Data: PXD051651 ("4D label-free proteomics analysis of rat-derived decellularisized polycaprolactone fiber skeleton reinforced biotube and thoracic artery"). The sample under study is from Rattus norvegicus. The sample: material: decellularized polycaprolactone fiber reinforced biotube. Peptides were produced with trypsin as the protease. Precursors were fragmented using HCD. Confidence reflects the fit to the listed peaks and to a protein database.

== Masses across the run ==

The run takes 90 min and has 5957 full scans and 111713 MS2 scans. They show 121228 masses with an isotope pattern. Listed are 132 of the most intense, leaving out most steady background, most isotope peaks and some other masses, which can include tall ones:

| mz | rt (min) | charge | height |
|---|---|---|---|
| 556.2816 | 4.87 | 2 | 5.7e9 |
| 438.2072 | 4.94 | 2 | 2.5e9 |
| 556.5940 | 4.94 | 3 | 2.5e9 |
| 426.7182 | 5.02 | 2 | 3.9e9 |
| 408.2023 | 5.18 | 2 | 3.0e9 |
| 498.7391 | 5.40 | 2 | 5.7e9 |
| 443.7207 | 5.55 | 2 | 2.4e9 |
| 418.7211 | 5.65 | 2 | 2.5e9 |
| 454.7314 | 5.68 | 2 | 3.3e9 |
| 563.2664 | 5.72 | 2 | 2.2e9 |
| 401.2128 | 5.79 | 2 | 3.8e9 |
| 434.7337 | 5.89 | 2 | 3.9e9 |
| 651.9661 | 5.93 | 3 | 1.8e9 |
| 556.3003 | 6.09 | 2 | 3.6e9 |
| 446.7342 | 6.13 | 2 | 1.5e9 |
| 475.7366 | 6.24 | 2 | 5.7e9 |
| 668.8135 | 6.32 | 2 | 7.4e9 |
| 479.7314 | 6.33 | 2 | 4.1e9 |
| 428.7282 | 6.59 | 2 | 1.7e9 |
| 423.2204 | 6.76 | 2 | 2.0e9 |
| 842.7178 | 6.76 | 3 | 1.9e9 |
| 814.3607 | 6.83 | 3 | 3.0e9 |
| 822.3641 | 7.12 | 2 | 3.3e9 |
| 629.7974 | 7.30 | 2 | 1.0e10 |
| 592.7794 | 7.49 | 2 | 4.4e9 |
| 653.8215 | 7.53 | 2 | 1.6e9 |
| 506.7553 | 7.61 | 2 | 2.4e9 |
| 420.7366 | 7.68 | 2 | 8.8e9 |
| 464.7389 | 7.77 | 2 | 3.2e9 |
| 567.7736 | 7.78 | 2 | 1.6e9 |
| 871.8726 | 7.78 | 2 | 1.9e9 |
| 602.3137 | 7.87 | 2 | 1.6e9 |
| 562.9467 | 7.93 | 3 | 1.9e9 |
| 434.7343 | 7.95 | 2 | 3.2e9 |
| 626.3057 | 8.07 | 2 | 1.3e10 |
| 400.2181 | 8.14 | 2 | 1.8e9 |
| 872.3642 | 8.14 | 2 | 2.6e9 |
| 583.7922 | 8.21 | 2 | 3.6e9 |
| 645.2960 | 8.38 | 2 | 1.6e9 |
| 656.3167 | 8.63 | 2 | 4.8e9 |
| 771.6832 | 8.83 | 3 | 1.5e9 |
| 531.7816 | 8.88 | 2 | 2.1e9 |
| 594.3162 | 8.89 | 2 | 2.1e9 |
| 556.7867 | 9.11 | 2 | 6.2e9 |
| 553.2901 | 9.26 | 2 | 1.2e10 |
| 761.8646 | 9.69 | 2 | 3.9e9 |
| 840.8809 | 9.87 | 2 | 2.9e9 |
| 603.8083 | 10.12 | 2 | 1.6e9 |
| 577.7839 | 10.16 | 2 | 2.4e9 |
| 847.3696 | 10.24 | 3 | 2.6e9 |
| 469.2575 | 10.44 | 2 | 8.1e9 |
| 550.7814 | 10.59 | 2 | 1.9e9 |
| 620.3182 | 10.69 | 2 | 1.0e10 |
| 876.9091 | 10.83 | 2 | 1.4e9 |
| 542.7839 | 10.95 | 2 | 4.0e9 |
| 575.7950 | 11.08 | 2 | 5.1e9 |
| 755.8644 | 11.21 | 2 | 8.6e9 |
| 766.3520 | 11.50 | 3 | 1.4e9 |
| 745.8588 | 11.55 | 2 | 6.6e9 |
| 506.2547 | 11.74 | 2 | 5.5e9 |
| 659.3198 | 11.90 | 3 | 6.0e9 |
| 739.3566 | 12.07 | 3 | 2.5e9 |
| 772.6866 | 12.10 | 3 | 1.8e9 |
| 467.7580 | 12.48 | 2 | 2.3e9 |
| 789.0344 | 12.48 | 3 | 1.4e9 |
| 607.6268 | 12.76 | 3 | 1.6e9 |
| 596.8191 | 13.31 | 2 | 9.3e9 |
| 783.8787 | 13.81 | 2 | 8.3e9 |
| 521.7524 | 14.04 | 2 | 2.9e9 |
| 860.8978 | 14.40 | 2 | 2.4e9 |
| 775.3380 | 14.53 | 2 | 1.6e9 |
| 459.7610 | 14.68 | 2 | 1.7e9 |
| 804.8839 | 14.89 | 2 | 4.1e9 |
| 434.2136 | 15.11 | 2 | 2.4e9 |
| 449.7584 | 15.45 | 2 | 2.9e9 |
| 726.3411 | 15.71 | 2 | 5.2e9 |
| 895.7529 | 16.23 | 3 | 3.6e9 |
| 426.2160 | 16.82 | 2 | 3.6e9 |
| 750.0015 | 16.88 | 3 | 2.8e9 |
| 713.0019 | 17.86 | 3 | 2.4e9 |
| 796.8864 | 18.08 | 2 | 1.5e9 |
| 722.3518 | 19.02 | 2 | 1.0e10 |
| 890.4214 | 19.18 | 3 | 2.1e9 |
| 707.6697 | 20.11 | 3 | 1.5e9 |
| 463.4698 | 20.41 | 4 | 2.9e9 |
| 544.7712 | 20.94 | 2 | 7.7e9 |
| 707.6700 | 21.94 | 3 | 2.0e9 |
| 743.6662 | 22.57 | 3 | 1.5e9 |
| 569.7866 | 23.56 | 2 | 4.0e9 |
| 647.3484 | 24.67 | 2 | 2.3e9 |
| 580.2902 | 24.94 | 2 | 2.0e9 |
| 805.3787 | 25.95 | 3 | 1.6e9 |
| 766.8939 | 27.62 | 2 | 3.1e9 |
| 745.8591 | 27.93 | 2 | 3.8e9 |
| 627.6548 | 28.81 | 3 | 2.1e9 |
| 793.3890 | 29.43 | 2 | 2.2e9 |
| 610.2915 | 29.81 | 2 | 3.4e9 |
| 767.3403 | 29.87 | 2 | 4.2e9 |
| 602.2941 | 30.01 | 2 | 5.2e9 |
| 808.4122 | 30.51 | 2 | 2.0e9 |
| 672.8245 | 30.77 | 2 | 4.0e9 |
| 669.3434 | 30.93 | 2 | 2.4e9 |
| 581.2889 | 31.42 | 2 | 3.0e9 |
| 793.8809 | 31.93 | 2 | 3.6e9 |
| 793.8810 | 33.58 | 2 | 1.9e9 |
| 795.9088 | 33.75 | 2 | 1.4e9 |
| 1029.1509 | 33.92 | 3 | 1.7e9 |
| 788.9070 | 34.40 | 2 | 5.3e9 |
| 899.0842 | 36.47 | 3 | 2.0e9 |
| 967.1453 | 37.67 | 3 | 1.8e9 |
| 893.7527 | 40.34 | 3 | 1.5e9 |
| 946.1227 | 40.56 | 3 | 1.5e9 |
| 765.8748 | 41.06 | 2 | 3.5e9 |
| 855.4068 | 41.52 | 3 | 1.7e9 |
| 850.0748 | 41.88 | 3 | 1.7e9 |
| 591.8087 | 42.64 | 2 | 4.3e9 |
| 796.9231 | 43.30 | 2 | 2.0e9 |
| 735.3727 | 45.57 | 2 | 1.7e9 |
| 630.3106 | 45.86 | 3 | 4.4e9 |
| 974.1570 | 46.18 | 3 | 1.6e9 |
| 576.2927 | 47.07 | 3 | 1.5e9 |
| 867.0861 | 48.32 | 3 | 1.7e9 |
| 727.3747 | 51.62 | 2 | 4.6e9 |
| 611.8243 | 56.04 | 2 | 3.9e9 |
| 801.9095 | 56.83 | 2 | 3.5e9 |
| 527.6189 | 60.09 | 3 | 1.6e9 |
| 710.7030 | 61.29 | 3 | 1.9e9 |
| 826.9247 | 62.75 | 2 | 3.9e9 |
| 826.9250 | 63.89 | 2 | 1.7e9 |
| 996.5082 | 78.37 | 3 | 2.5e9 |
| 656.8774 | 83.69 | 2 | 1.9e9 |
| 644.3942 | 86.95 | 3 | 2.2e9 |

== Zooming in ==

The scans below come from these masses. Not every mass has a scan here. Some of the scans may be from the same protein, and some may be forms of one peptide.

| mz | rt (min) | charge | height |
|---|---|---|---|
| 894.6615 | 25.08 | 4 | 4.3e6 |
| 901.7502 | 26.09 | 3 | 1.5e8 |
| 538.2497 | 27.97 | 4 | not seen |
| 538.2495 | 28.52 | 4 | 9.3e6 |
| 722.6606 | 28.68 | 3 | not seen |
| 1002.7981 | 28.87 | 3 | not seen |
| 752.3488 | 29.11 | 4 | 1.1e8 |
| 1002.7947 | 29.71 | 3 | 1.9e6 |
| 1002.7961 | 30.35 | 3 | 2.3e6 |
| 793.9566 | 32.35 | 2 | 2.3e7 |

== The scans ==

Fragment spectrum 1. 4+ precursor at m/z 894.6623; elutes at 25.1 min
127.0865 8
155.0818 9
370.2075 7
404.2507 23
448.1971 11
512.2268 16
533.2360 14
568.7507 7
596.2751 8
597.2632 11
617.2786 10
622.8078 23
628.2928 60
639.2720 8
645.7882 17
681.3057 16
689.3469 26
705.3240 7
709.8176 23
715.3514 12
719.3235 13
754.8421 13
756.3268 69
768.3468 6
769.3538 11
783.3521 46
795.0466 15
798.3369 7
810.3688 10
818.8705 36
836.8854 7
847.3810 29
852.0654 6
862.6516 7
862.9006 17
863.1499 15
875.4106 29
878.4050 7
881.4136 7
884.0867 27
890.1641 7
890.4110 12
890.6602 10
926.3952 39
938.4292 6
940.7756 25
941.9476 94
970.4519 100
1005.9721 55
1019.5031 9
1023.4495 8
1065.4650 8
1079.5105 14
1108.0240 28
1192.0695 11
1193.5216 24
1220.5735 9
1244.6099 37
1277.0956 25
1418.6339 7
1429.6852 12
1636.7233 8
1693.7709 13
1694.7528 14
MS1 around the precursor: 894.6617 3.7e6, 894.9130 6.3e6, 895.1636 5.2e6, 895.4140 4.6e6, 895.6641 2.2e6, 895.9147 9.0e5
Fragment ions: 404.25 is y4, 689.35 is y7 +P[Oxidation]GD, 875.41 is y9 +GE, 1244.61 is y13, 622.81 is y13^2, 1429.69 is y15 +GQ, 715.35 is y15^2, 836.89 is y18^2 +GAD, 941.95 is y20^2 +PP[Oxidation], 628.29 is y20^3, 970.45 is y21^2 +G, 1005.97 is y22^2 +A, 1079.51 is y23^2 +F, 1108.02 is y24^2 +G, 1192.07 is y26^2 +PA, 795.05 is y26^3, 1220.57 is y27^2 +G, 1277.10 is y28^2 +P[Oxidation], 884.09 is y29^3 +P, 940.78 is y31^3 +P[Oxidation]G, 862.65 is y37^4, 756.33 is b8, 926.40 is b10 +P[Oxidation]G, 1023.45 is b11 +P, 512.23 is b11^2, 568.75 is b12^2 +P[Oxidation], 1193.52 is b13 +G, 597.26 is b13^2, 645.79 is b14^2 +P, 681.31 is b15^2 +A, 1418.63 is b16 +G, 709.82 is b16^2, 783.35 is b17^2 +F, 1636.72 is b18 +A, 818.87 is b18^2, 1693.77 is b19 +G, 847.38 is b19^2, 810.37 is b18-17^2, 1065.47 is b24-17^2, 890.16 is p-18^4, 890.41 is p-17^4, 127.09 is GP-28 internal, 155.08 is GP internal, 370.21 is P[Oxidation]GAK internal, 862.90 is y37^4 iso1, 863.15 is y37^4 iso2, 890.66 is p-17^4 iso1
Interpretation: GAP[Oxidation]GDRGEP[Oxidation]GPP[Oxidation]GPAGFAGPP[Oxidation]GADGQP[Oxidation]GAKGEP[Oxidation]GDTGVK
Confidence: 0.35
Other candidates: -

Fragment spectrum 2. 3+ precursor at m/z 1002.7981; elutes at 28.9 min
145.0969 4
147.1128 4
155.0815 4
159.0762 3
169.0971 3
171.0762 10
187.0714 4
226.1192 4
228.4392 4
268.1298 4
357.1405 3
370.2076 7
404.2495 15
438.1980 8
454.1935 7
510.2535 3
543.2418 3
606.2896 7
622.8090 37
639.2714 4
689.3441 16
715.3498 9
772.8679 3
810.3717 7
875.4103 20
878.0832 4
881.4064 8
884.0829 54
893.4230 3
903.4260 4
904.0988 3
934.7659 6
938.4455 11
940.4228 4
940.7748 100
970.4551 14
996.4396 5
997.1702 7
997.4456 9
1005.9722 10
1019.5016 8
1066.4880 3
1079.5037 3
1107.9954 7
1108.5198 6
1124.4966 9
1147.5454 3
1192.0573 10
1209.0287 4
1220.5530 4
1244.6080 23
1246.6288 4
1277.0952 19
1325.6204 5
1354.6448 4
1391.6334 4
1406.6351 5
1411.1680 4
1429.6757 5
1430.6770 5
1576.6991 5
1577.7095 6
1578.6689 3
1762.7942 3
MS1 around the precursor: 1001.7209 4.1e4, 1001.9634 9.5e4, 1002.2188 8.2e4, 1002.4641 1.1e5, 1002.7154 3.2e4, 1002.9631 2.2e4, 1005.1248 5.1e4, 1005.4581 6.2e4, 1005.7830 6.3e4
Fragment ions: 147.11 is y1 +K, 404.25 is y4 +TGV, 689.34 is y7 +P[Oxidation]GD, 875.41 is y9 +GE, 1244.61 is y13, 622.81 is y13^2, 1429.68 is y15 +GQ, 715.35 is y15^2, 772.87 is y16^2 +D, 893.42 is y19^2 +P[Oxidation]GA, 970.46 is y21^2 +GP, 1005.97 is y22^2 +A, 1079.50 is y23^2 +F, 1192.06 is y26^2 +PAG, 1277.10 is y28^2 +P[Oxidation]G, 1325.62 is y29^2 +P, 940.77 is y31^3 +P[Oxidation]G, 187.07 is b2 +GE, 357.14 is b4 +P[Oxidation]G, 454.19 is b5 +P, 996.44 is b11, 1124.50 is b13 +AG, 1391.63 is b16 +PP[Oxidation]G, 1066.49 is b24^2, 1354.64 is y14-18, 997.45 is y22-17^2, 159.08 is a2, 155.08 is GP internal, 169.10 is PA internal, 171.08 is P[Oxidation]G internal, 226.12 is GPA internal, 268.13 is P[Oxidation]GP internal, 370.21 is P[Oxidation]GAK internal, 438.20 is P[Oxidation]GPP[Oxidation]G internal, 543.24 is P[Oxidation]GDTGV internal, 1430.68 is y15 iso1
Interpretation: GEP[Oxidation]GPP[Oxidation]GPAGFAGPP[Oxidation]GADGQP[Oxidation]GAKGEP[Oxidation]GDTGVK
Confidence: 0.70
Other candidates: -

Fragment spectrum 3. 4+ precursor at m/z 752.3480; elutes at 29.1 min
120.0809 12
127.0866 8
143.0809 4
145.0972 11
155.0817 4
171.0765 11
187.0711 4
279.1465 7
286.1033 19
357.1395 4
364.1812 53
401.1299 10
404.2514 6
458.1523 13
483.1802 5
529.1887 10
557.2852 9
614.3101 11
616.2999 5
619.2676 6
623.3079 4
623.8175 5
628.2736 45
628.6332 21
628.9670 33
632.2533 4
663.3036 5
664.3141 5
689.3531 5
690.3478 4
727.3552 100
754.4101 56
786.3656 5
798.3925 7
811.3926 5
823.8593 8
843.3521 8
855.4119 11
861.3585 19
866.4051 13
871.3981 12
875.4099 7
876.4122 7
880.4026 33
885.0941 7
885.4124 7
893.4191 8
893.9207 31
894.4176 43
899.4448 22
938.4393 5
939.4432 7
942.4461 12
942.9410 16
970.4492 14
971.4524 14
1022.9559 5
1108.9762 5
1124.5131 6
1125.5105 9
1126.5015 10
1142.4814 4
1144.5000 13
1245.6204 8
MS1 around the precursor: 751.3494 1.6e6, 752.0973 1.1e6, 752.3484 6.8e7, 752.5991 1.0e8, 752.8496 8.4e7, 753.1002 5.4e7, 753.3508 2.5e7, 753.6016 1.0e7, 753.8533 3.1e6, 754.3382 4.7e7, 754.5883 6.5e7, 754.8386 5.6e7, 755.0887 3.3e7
Fragment ions: 404.25 is y4, 689.35 is y7 +P[Oxidation]GD, 875.41 is y9 +GE, 893.42 is y19^2, 970.45 is y21^2 +GP, 187.07 is b2 +GE, 357.14 is b4 +P[Oxidation]G, 1124.51 is b13, 557.29 is y12-18^2, 120.08 is imm F, 876.41 is y9 iso1
Interpretation: GEP[Oxidation]GPP[Oxidation]GPAGFAGPP[Oxidation]GADGQP[Oxidation]GAKGEP[Oxidation]GDTGVK
Confidence: 0.30
Other candidates: -

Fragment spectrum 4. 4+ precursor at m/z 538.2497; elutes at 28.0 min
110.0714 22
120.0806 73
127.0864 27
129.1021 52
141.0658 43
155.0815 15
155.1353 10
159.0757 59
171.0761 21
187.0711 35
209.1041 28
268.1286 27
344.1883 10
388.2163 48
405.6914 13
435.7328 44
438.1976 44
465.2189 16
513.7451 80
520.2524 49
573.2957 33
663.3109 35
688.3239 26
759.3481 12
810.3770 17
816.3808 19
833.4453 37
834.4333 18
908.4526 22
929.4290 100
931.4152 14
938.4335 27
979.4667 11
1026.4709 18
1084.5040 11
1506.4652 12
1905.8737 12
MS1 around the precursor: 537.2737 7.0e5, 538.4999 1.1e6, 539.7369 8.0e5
Fragment ions: 388.22 is y4, 573.30 is y6 +GQ, 688.32 is y7 +D, 816.38 is y9 +GA, 929.43 is y10 +P[Oxidation], 465.22 is y10^2, 1026.47 is y11 +P, 513.75 is y11^2, 187.07 is b2 +GE, 129.10 is y1-18, 159.08 is a2, 127.09 is GP-28 internal, 155.08 is GP internal, 171.08 is P[Oxidation]G internal, 268.13 is P[Oxidation]GP internal, 438.20 is P[Oxidation]GPP[Oxidation]G internal, 120.08 is imm F
Interpretation: GEP[Oxidation]GPP[Oxidation]GPAGFAGPP[Oxidation]GADGQP[Oxidation]GAK
Confidence: 0.25
Other candidates: -

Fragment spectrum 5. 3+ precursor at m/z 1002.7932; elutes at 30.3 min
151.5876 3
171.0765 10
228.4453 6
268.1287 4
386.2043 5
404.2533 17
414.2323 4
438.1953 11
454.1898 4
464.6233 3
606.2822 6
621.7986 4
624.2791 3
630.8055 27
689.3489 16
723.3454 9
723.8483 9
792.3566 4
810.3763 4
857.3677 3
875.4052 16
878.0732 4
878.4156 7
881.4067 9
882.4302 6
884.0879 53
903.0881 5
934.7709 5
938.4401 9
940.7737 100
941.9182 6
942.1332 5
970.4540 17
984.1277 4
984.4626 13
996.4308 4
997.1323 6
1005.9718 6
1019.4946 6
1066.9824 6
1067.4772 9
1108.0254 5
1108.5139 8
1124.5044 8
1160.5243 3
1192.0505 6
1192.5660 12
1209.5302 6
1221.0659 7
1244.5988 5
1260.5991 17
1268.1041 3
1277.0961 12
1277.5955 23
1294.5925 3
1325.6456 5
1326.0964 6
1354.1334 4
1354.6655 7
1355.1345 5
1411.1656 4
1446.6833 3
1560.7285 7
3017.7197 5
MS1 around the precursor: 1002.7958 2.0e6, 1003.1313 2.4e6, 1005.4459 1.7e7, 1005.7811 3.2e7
Fragment ions: 404.25 is y4, 689.35 is y7 +P[Oxidation]GD, 875.41 is y9 +GE, 1244.60 is y13, 970.45 is y21^2, 1005.97 is y22^2 +A, 1108.03 is y24^2 +GF, 1192.05 is y26^2 +PA, 1277.10 is y28^2 +P[Oxidation]G, 1325.65 is y29^2 +P, 1354.13 is y30^2 +G, 903.09 is y30^3, 940.77 is y31^3 +P[Oxidation], 454.19 is b5, 792.36 is b9, 996.43 is b11 +GF, 1067.48 is b12 +A, 1124.50 is b13 +G, 1354.67 is y14-18, 1268.10 is y28-18^2, 997.13 is p-17^3, 268.13 is P[Oxidation]GP internal, 386.20 is AKGE internal, 438.20 is P[Oxidation]GPP[Oxidation]G internal, 1277.60 is y28^2 iso1
Interpretation: GEP[Oxidation]GPP[Oxidation]GPAGFAGPP[Oxidation]GADGQP[Oxidation]GAKGEP[Oxidation]GDTGVK
Confidence: 0.35
Other candidates: -

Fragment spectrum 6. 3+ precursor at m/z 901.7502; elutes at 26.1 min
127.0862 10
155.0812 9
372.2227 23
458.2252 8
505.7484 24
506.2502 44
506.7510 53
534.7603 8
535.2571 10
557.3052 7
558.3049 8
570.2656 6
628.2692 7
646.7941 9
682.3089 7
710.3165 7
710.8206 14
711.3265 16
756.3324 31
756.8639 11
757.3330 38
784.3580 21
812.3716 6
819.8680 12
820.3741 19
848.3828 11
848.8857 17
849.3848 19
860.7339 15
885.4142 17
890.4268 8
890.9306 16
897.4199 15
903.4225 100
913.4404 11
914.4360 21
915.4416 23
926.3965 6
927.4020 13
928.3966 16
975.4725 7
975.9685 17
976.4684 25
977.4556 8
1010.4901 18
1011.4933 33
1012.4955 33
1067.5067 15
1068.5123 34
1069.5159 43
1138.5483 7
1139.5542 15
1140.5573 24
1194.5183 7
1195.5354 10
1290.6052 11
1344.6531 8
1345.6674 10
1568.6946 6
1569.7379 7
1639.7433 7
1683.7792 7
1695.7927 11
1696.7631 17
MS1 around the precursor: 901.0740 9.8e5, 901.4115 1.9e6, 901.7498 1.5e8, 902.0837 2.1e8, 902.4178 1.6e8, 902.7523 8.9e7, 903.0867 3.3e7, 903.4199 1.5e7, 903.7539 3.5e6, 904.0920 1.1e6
Fragment ions: 372.22 is y4, 557.31 is y6 +GQ, 913.44 is y10, 1010.49 is y11 +P, 505.75 is y11^2, 1067.51 is y12 +G, 1138.55 is y13 +A, 570.27 is b6, 756.33 is b8 +GE, 926.40 is b10 +P[Oxidation]G
Interpretation: GAP[Oxidation]GDRGEP[Oxidation]GPP[Oxidation]GPAGFAGPP[Oxidation]GADGQPGAK
Confidence: 0.35
Other candidates: -

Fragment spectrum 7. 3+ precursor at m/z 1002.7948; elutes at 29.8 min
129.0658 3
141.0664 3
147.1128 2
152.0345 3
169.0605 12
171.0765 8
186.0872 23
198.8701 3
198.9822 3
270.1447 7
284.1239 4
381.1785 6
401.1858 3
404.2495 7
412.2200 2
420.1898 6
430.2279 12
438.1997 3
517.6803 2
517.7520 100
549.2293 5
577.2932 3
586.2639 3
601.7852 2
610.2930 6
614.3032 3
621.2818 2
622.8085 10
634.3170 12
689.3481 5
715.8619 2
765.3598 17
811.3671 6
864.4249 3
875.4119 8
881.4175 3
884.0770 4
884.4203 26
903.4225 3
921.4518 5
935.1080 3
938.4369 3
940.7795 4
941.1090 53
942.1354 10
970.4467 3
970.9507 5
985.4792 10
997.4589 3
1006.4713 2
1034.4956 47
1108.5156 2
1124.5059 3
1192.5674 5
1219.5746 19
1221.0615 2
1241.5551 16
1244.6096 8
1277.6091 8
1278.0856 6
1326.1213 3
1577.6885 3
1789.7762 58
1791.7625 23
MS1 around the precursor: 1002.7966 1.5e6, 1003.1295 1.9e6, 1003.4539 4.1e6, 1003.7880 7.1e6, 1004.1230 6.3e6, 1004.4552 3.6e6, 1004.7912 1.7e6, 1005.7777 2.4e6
Fragment ions: 147.11 is y1 +K, 404.25 is y4 +TGV, 689.35 is y7 +P[Oxidation]GD, 875.41 is y9 +GE, 1244.61 is y13, 622.81 is y13^2, 970.45 is y21^2, 940.78 is y31^3, 284.12 is b3 +GEP, 438.20 is b5 +GP, 1124.51 is b13, 1577.69 is b18, 401.19 is y8-17^2, 614.30 is y13-17^2, 884.42 is y19-18^2, 997.46 is y22-17^2, 1219.57 is y27-18^2, 169.06 is b2-18, 420.19 is b5-18, 381.18 is EPGP internal, 970.95 is y21^2 iso1
Interpretation: GEPGPP[Oxidation]GP[Oxidation]AGFAGPP[Oxidation]GADGQP[Oxidation]GAKGEP[Oxidation]GDTGVK
Confidence: 0.30
Other candidates: -

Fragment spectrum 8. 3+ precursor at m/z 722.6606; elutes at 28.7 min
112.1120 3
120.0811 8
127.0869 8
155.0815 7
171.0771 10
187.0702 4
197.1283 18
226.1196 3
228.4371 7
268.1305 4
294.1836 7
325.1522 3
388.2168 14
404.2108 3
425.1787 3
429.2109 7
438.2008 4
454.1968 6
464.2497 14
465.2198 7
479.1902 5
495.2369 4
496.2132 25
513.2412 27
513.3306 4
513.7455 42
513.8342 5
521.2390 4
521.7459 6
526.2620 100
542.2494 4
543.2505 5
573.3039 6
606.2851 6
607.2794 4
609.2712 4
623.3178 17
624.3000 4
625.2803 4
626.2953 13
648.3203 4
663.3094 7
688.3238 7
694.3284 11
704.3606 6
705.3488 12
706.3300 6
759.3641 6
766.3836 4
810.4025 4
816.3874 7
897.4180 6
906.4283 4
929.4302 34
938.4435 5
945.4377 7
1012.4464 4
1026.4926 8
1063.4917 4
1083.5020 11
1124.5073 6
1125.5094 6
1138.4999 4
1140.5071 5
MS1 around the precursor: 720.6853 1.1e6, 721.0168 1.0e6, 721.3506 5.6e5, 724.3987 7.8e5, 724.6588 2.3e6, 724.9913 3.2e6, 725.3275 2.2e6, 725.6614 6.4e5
Fragment ions: 388.22 is y4, 573.30 is y6 +GQ, 688.32 is y7 +D, 759.36 is y8 +A, 816.39 is y9 +G, 929.43 is y10 +P[Oxidation], 465.22 is y10^2, 1026.49 is y11 +P, 513.75 is y11^2, 1083.50 is y12 +G, 542.25 is y12^2, 187.07 is b2 +GE, 454.20 is b5 +P[Oxidation]GP, 1012.45 is b11, 1140.51 is b13 +AG, 706.33 is y16-18^2, 226.12 is AGP internal, 268.13 is P[Oxidation]GP internal, 325.15 is GPP[Oxidation]G internal, 438.20 is P[Oxidation]GPP[Oxidation]G internal, 120.08 is imm F
Interpretation: GEP[Oxidation]GPP[Oxidation]GP[Oxidation]AGFAGPP[Oxidation]GADGQP[Oxidation]GAK
Confidence: 0.25
Other candidates: GEP[Oxidation]GP[Oxidation]P[Oxidation]GPAGFAGPP[Oxidation]GADGQP[Oxidation]GAK - 0.10

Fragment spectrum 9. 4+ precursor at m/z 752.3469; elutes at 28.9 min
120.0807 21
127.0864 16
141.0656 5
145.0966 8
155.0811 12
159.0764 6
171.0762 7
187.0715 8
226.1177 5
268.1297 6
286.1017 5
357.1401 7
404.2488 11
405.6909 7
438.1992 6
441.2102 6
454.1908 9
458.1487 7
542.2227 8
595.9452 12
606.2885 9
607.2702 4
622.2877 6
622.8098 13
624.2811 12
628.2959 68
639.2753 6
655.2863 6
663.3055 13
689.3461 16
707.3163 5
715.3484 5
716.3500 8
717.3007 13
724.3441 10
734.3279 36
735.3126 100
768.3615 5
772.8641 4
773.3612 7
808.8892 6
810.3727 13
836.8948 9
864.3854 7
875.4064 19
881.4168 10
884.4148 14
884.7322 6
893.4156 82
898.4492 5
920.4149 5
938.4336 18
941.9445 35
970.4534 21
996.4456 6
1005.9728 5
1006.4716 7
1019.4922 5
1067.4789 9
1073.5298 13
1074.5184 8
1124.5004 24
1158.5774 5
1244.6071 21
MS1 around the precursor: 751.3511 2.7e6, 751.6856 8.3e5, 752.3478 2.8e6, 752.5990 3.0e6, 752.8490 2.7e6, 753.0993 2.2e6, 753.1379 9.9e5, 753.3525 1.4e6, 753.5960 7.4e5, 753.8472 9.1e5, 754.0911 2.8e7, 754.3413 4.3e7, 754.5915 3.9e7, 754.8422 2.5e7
Fragment ions: 404.25 is y4, 689.35 is y7 +P[Oxidation]GD, 875.41 is y9 +GE, 1244.61 is y13, 622.81 is y13^2, 715.35 is y15^2 +GQ, 772.86 is y16^2 +D, 836.89 is y18^2 +GA, 893.42 is y19^2 +P[Oxidation], 595.95 is y19^3, 941.94 is y20^2 +P, 628.30 is y20^3, 970.45 is y21^2 +G, 1005.97 is y22^2 +A, 187.07 is b2 +GE, 357.14 is b4 +P[Oxidation]G, 454.19 is b5 +P, 996.45 is b11, 1067.48 is b12 +A, 1124.50 is b13 +G, 884.41 is y19-18^2, 159.08 is a2, 127.09 is GP-28 internal, 155.08 is GP internal, 171.08 is P[Oxidation]G internal, 226.12 is GPA internal, 268.13 is P[Oxidation]GP internal, 286.10 is P[Oxidation]GD internal, 438.20 is P[Oxidation]GPP[Oxidation]G internal, 542.22 is P[Oxidation]GADGQ internal, 120.08 is imm F, 773.36 is y16^2 iso1, 1006.47 is y22^2 iso1
Interpretation: GEP[Oxidation]GPP[Oxidation]GPAGFAGPP[Oxidation]GADGQP[Oxidation]GAKGEP[Oxidation]GDTGVK
Confidence: 0.35
Other candidates: -

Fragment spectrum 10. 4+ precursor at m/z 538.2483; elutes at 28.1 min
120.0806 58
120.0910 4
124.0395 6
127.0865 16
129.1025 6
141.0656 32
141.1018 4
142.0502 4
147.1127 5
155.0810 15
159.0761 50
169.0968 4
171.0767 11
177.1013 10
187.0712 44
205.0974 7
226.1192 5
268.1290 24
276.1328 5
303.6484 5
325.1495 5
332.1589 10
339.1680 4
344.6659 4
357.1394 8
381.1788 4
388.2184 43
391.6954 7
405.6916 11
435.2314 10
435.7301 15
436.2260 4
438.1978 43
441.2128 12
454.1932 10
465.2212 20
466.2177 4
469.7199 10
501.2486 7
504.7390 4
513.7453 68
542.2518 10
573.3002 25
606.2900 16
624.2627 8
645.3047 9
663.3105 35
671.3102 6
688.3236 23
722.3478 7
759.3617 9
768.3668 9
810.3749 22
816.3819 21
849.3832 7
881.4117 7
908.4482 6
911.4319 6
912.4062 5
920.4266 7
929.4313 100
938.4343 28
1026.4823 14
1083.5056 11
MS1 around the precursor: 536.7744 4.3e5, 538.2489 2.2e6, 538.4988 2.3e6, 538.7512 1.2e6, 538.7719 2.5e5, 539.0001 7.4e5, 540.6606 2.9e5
Fragment ions: 147.11 is y1 +K, 388.22 is y4 +P[Oxidation]GA, 573.30 is y6 +GQ, 688.32 is y7 +D, 344.67 is y7^2, 759.36 is y8 +A, 816.38 is y9 +G, 929.43 is y10 +P[Oxidation], 465.22 is y10^2, 1026.48 is y11 +P, 513.75 is y11^2, 1083.51 is y12 +G, 542.25 is y12^2, 187.07 is b2 +GE, 357.14 is b4 +P[Oxidation]G, 454.19 is b5 +P, 624.26 is b7 +P[Oxidation]G, 129.10 is y1-18, 912.41 is y10-17, 504.74 is y11-18^2, 159.08 is a2, 127.09 is GP-28 internal, 141.10 is PA-28 internal, 155.08 is GP internal, 169.10 is PA internal, 171.08 is P[Oxidation]G internal, 177.10 is GF-28 internal, 205.10 is GF internal, 226.12 is GPA internal, 268.13 is P[Oxidation]GP internal, 276.13 is AGF internal, 325.15 is GPP[Oxidation]G internal, 339.17 is P[Oxidation]GPA internal, 381.18 is P[Oxidation]GPP[Oxidation] internal, 438.20 is P[Oxidation]GPP[Oxidation]G internal, 501.25 is PAGFAG internal, 120.08 is imm F
Interpretation: GEP[Oxidation]GPP[Oxidation]GPAGFAGPP[Oxidation]GADGQP[Oxidation]GAK
Confidence: 0.70
Other candidates: -

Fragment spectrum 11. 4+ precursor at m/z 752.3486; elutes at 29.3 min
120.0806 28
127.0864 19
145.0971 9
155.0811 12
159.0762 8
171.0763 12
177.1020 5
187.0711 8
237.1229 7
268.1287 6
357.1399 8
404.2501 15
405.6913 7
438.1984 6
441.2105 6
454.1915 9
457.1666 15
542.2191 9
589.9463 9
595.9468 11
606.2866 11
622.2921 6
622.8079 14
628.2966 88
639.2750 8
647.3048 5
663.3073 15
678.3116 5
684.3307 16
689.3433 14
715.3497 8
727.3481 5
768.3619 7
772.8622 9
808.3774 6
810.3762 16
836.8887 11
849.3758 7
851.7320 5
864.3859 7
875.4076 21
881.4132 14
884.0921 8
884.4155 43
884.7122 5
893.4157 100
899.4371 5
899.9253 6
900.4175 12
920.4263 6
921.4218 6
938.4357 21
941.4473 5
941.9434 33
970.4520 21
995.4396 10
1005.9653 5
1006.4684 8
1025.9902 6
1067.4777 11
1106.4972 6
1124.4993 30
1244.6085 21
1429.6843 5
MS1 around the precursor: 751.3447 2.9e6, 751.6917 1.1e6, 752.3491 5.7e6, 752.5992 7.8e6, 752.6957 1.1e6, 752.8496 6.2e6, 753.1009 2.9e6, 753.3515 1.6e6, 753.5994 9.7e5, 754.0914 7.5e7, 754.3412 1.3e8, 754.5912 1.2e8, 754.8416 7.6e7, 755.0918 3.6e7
Fragment ions: 404.25 is y4, 689.34 is y7 +P[Oxidation]GD, 875.41 is y9 +GE, 1244.61 is y13, 622.81 is y13^2, 1429.68 is y15 +GQ, 715.35 is y15^2, 772.86 is y16^2 +D, 808.38 is y17^2 +A, 836.89 is y18^2 +G, 893.42 is y19^2 +P[Oxidation], 595.95 is y19^3, 941.94 is y20^2 +P, 628.30 is y20^3, 970.45 is y21^2 +G, 647.30 is y21^3, 1005.97 is y22^2 +A, 851.73 is y28^3, 884.09 is y29^3 +P, 187.07 is b2 +GE, 357.14 is b4 +P[Oxidation]G, 454.19 is b5 +P, 849.38 is b10, 1067.48 is b12 +FA, 1124.50 is b13 +G, 884.42 is y19-18^2, 1106.50 is b13-18, 159.08 is a2, 127.09 is GP-28 internal, 155.08 is GP internal, 171.08 is P[Oxidation]G internal, 268.13 is P[Oxidation]GP internal, 438.20 is P[Oxidation]GPP[Oxidation]G internal, 542.22 is P[Oxidation]GADGQ internal, 120.08 is imm F, 1006.47 is y22^2 iso1
Interpretation: GEP[Oxidation]GPP[Oxidation]GPAGFAGPP[Oxidation]GADGQP[Oxidation]GAKGEP[Oxidation]GDTGVK
Confidence: 0.35
Other candidates: -

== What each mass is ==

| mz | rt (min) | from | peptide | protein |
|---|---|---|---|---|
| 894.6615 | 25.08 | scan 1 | GAP[Oxidation]GDRGEP[Oxidation]GPP[Oxidation]GPAGFAGPP[Oxidation]GADGQP[Oxidation]GAKGEP[Oxidation]GDTGVK (only a guess) | Col1a1, if the peptide is right |
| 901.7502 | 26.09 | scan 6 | GAP[Oxidation]GDRGEP[Oxidation]GPP[Oxidation]GPAGFAGPP[Oxidation]GADGQPGAK (only a guess) | Col1a1, if the peptide is right |
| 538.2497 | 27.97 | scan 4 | GEP[Oxidation]GPP[Oxidation]GPAGFAGPP[Oxidation]GADGQP[Oxidation]GAK (only a guess) | Col1a1, if the peptide is right |
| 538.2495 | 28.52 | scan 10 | GEP[Oxidation]GPP[Oxidation]GPAGFAGPP[Oxidation]GADGQP[Oxidation]GAK (uncertain) | Col1a1, if the peptide is right |
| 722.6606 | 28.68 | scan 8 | GEP[Oxidation]GPP[Oxidation]GP[Oxidation]AGFAGPP[Oxidation]GADGQP[Oxidation]GAK (only a guess) | Col1a1, if the peptide is right |
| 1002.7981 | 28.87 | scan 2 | GEP[Oxidation]GPP[Oxidation]GPAGFAGPP[Oxidation]GADGQP[Oxidation]GAKGEP[Oxidation]GDTGVK (uncertain) | Col1a1, if the peptide is right |
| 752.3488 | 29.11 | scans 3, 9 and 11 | GEP[Oxidation]GPP[Oxidation]GPAGFAGPP[Oxidation]GADGQP[Oxidation]GAKGEP[Oxidation]GDTGVK (only a guess) | Col1a1, if the peptide is right |
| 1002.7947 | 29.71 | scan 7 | GEPGPP[Oxidation]GP[Oxidation]AGFAGPP[Oxidation]GADGQP[Oxidation]GAKGEP[Oxidation]GDTGVK (only a guess) | Col1a1, if the peptide is right |
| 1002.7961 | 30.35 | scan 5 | GEP[Oxidation]GPP[Oxidation]GPAGFAGPP[Oxidation]GADGQP[Oxidation]GAKGEP[Oxidation]GDTGVK (only a guess) | Col1a1, if the peptide is right |
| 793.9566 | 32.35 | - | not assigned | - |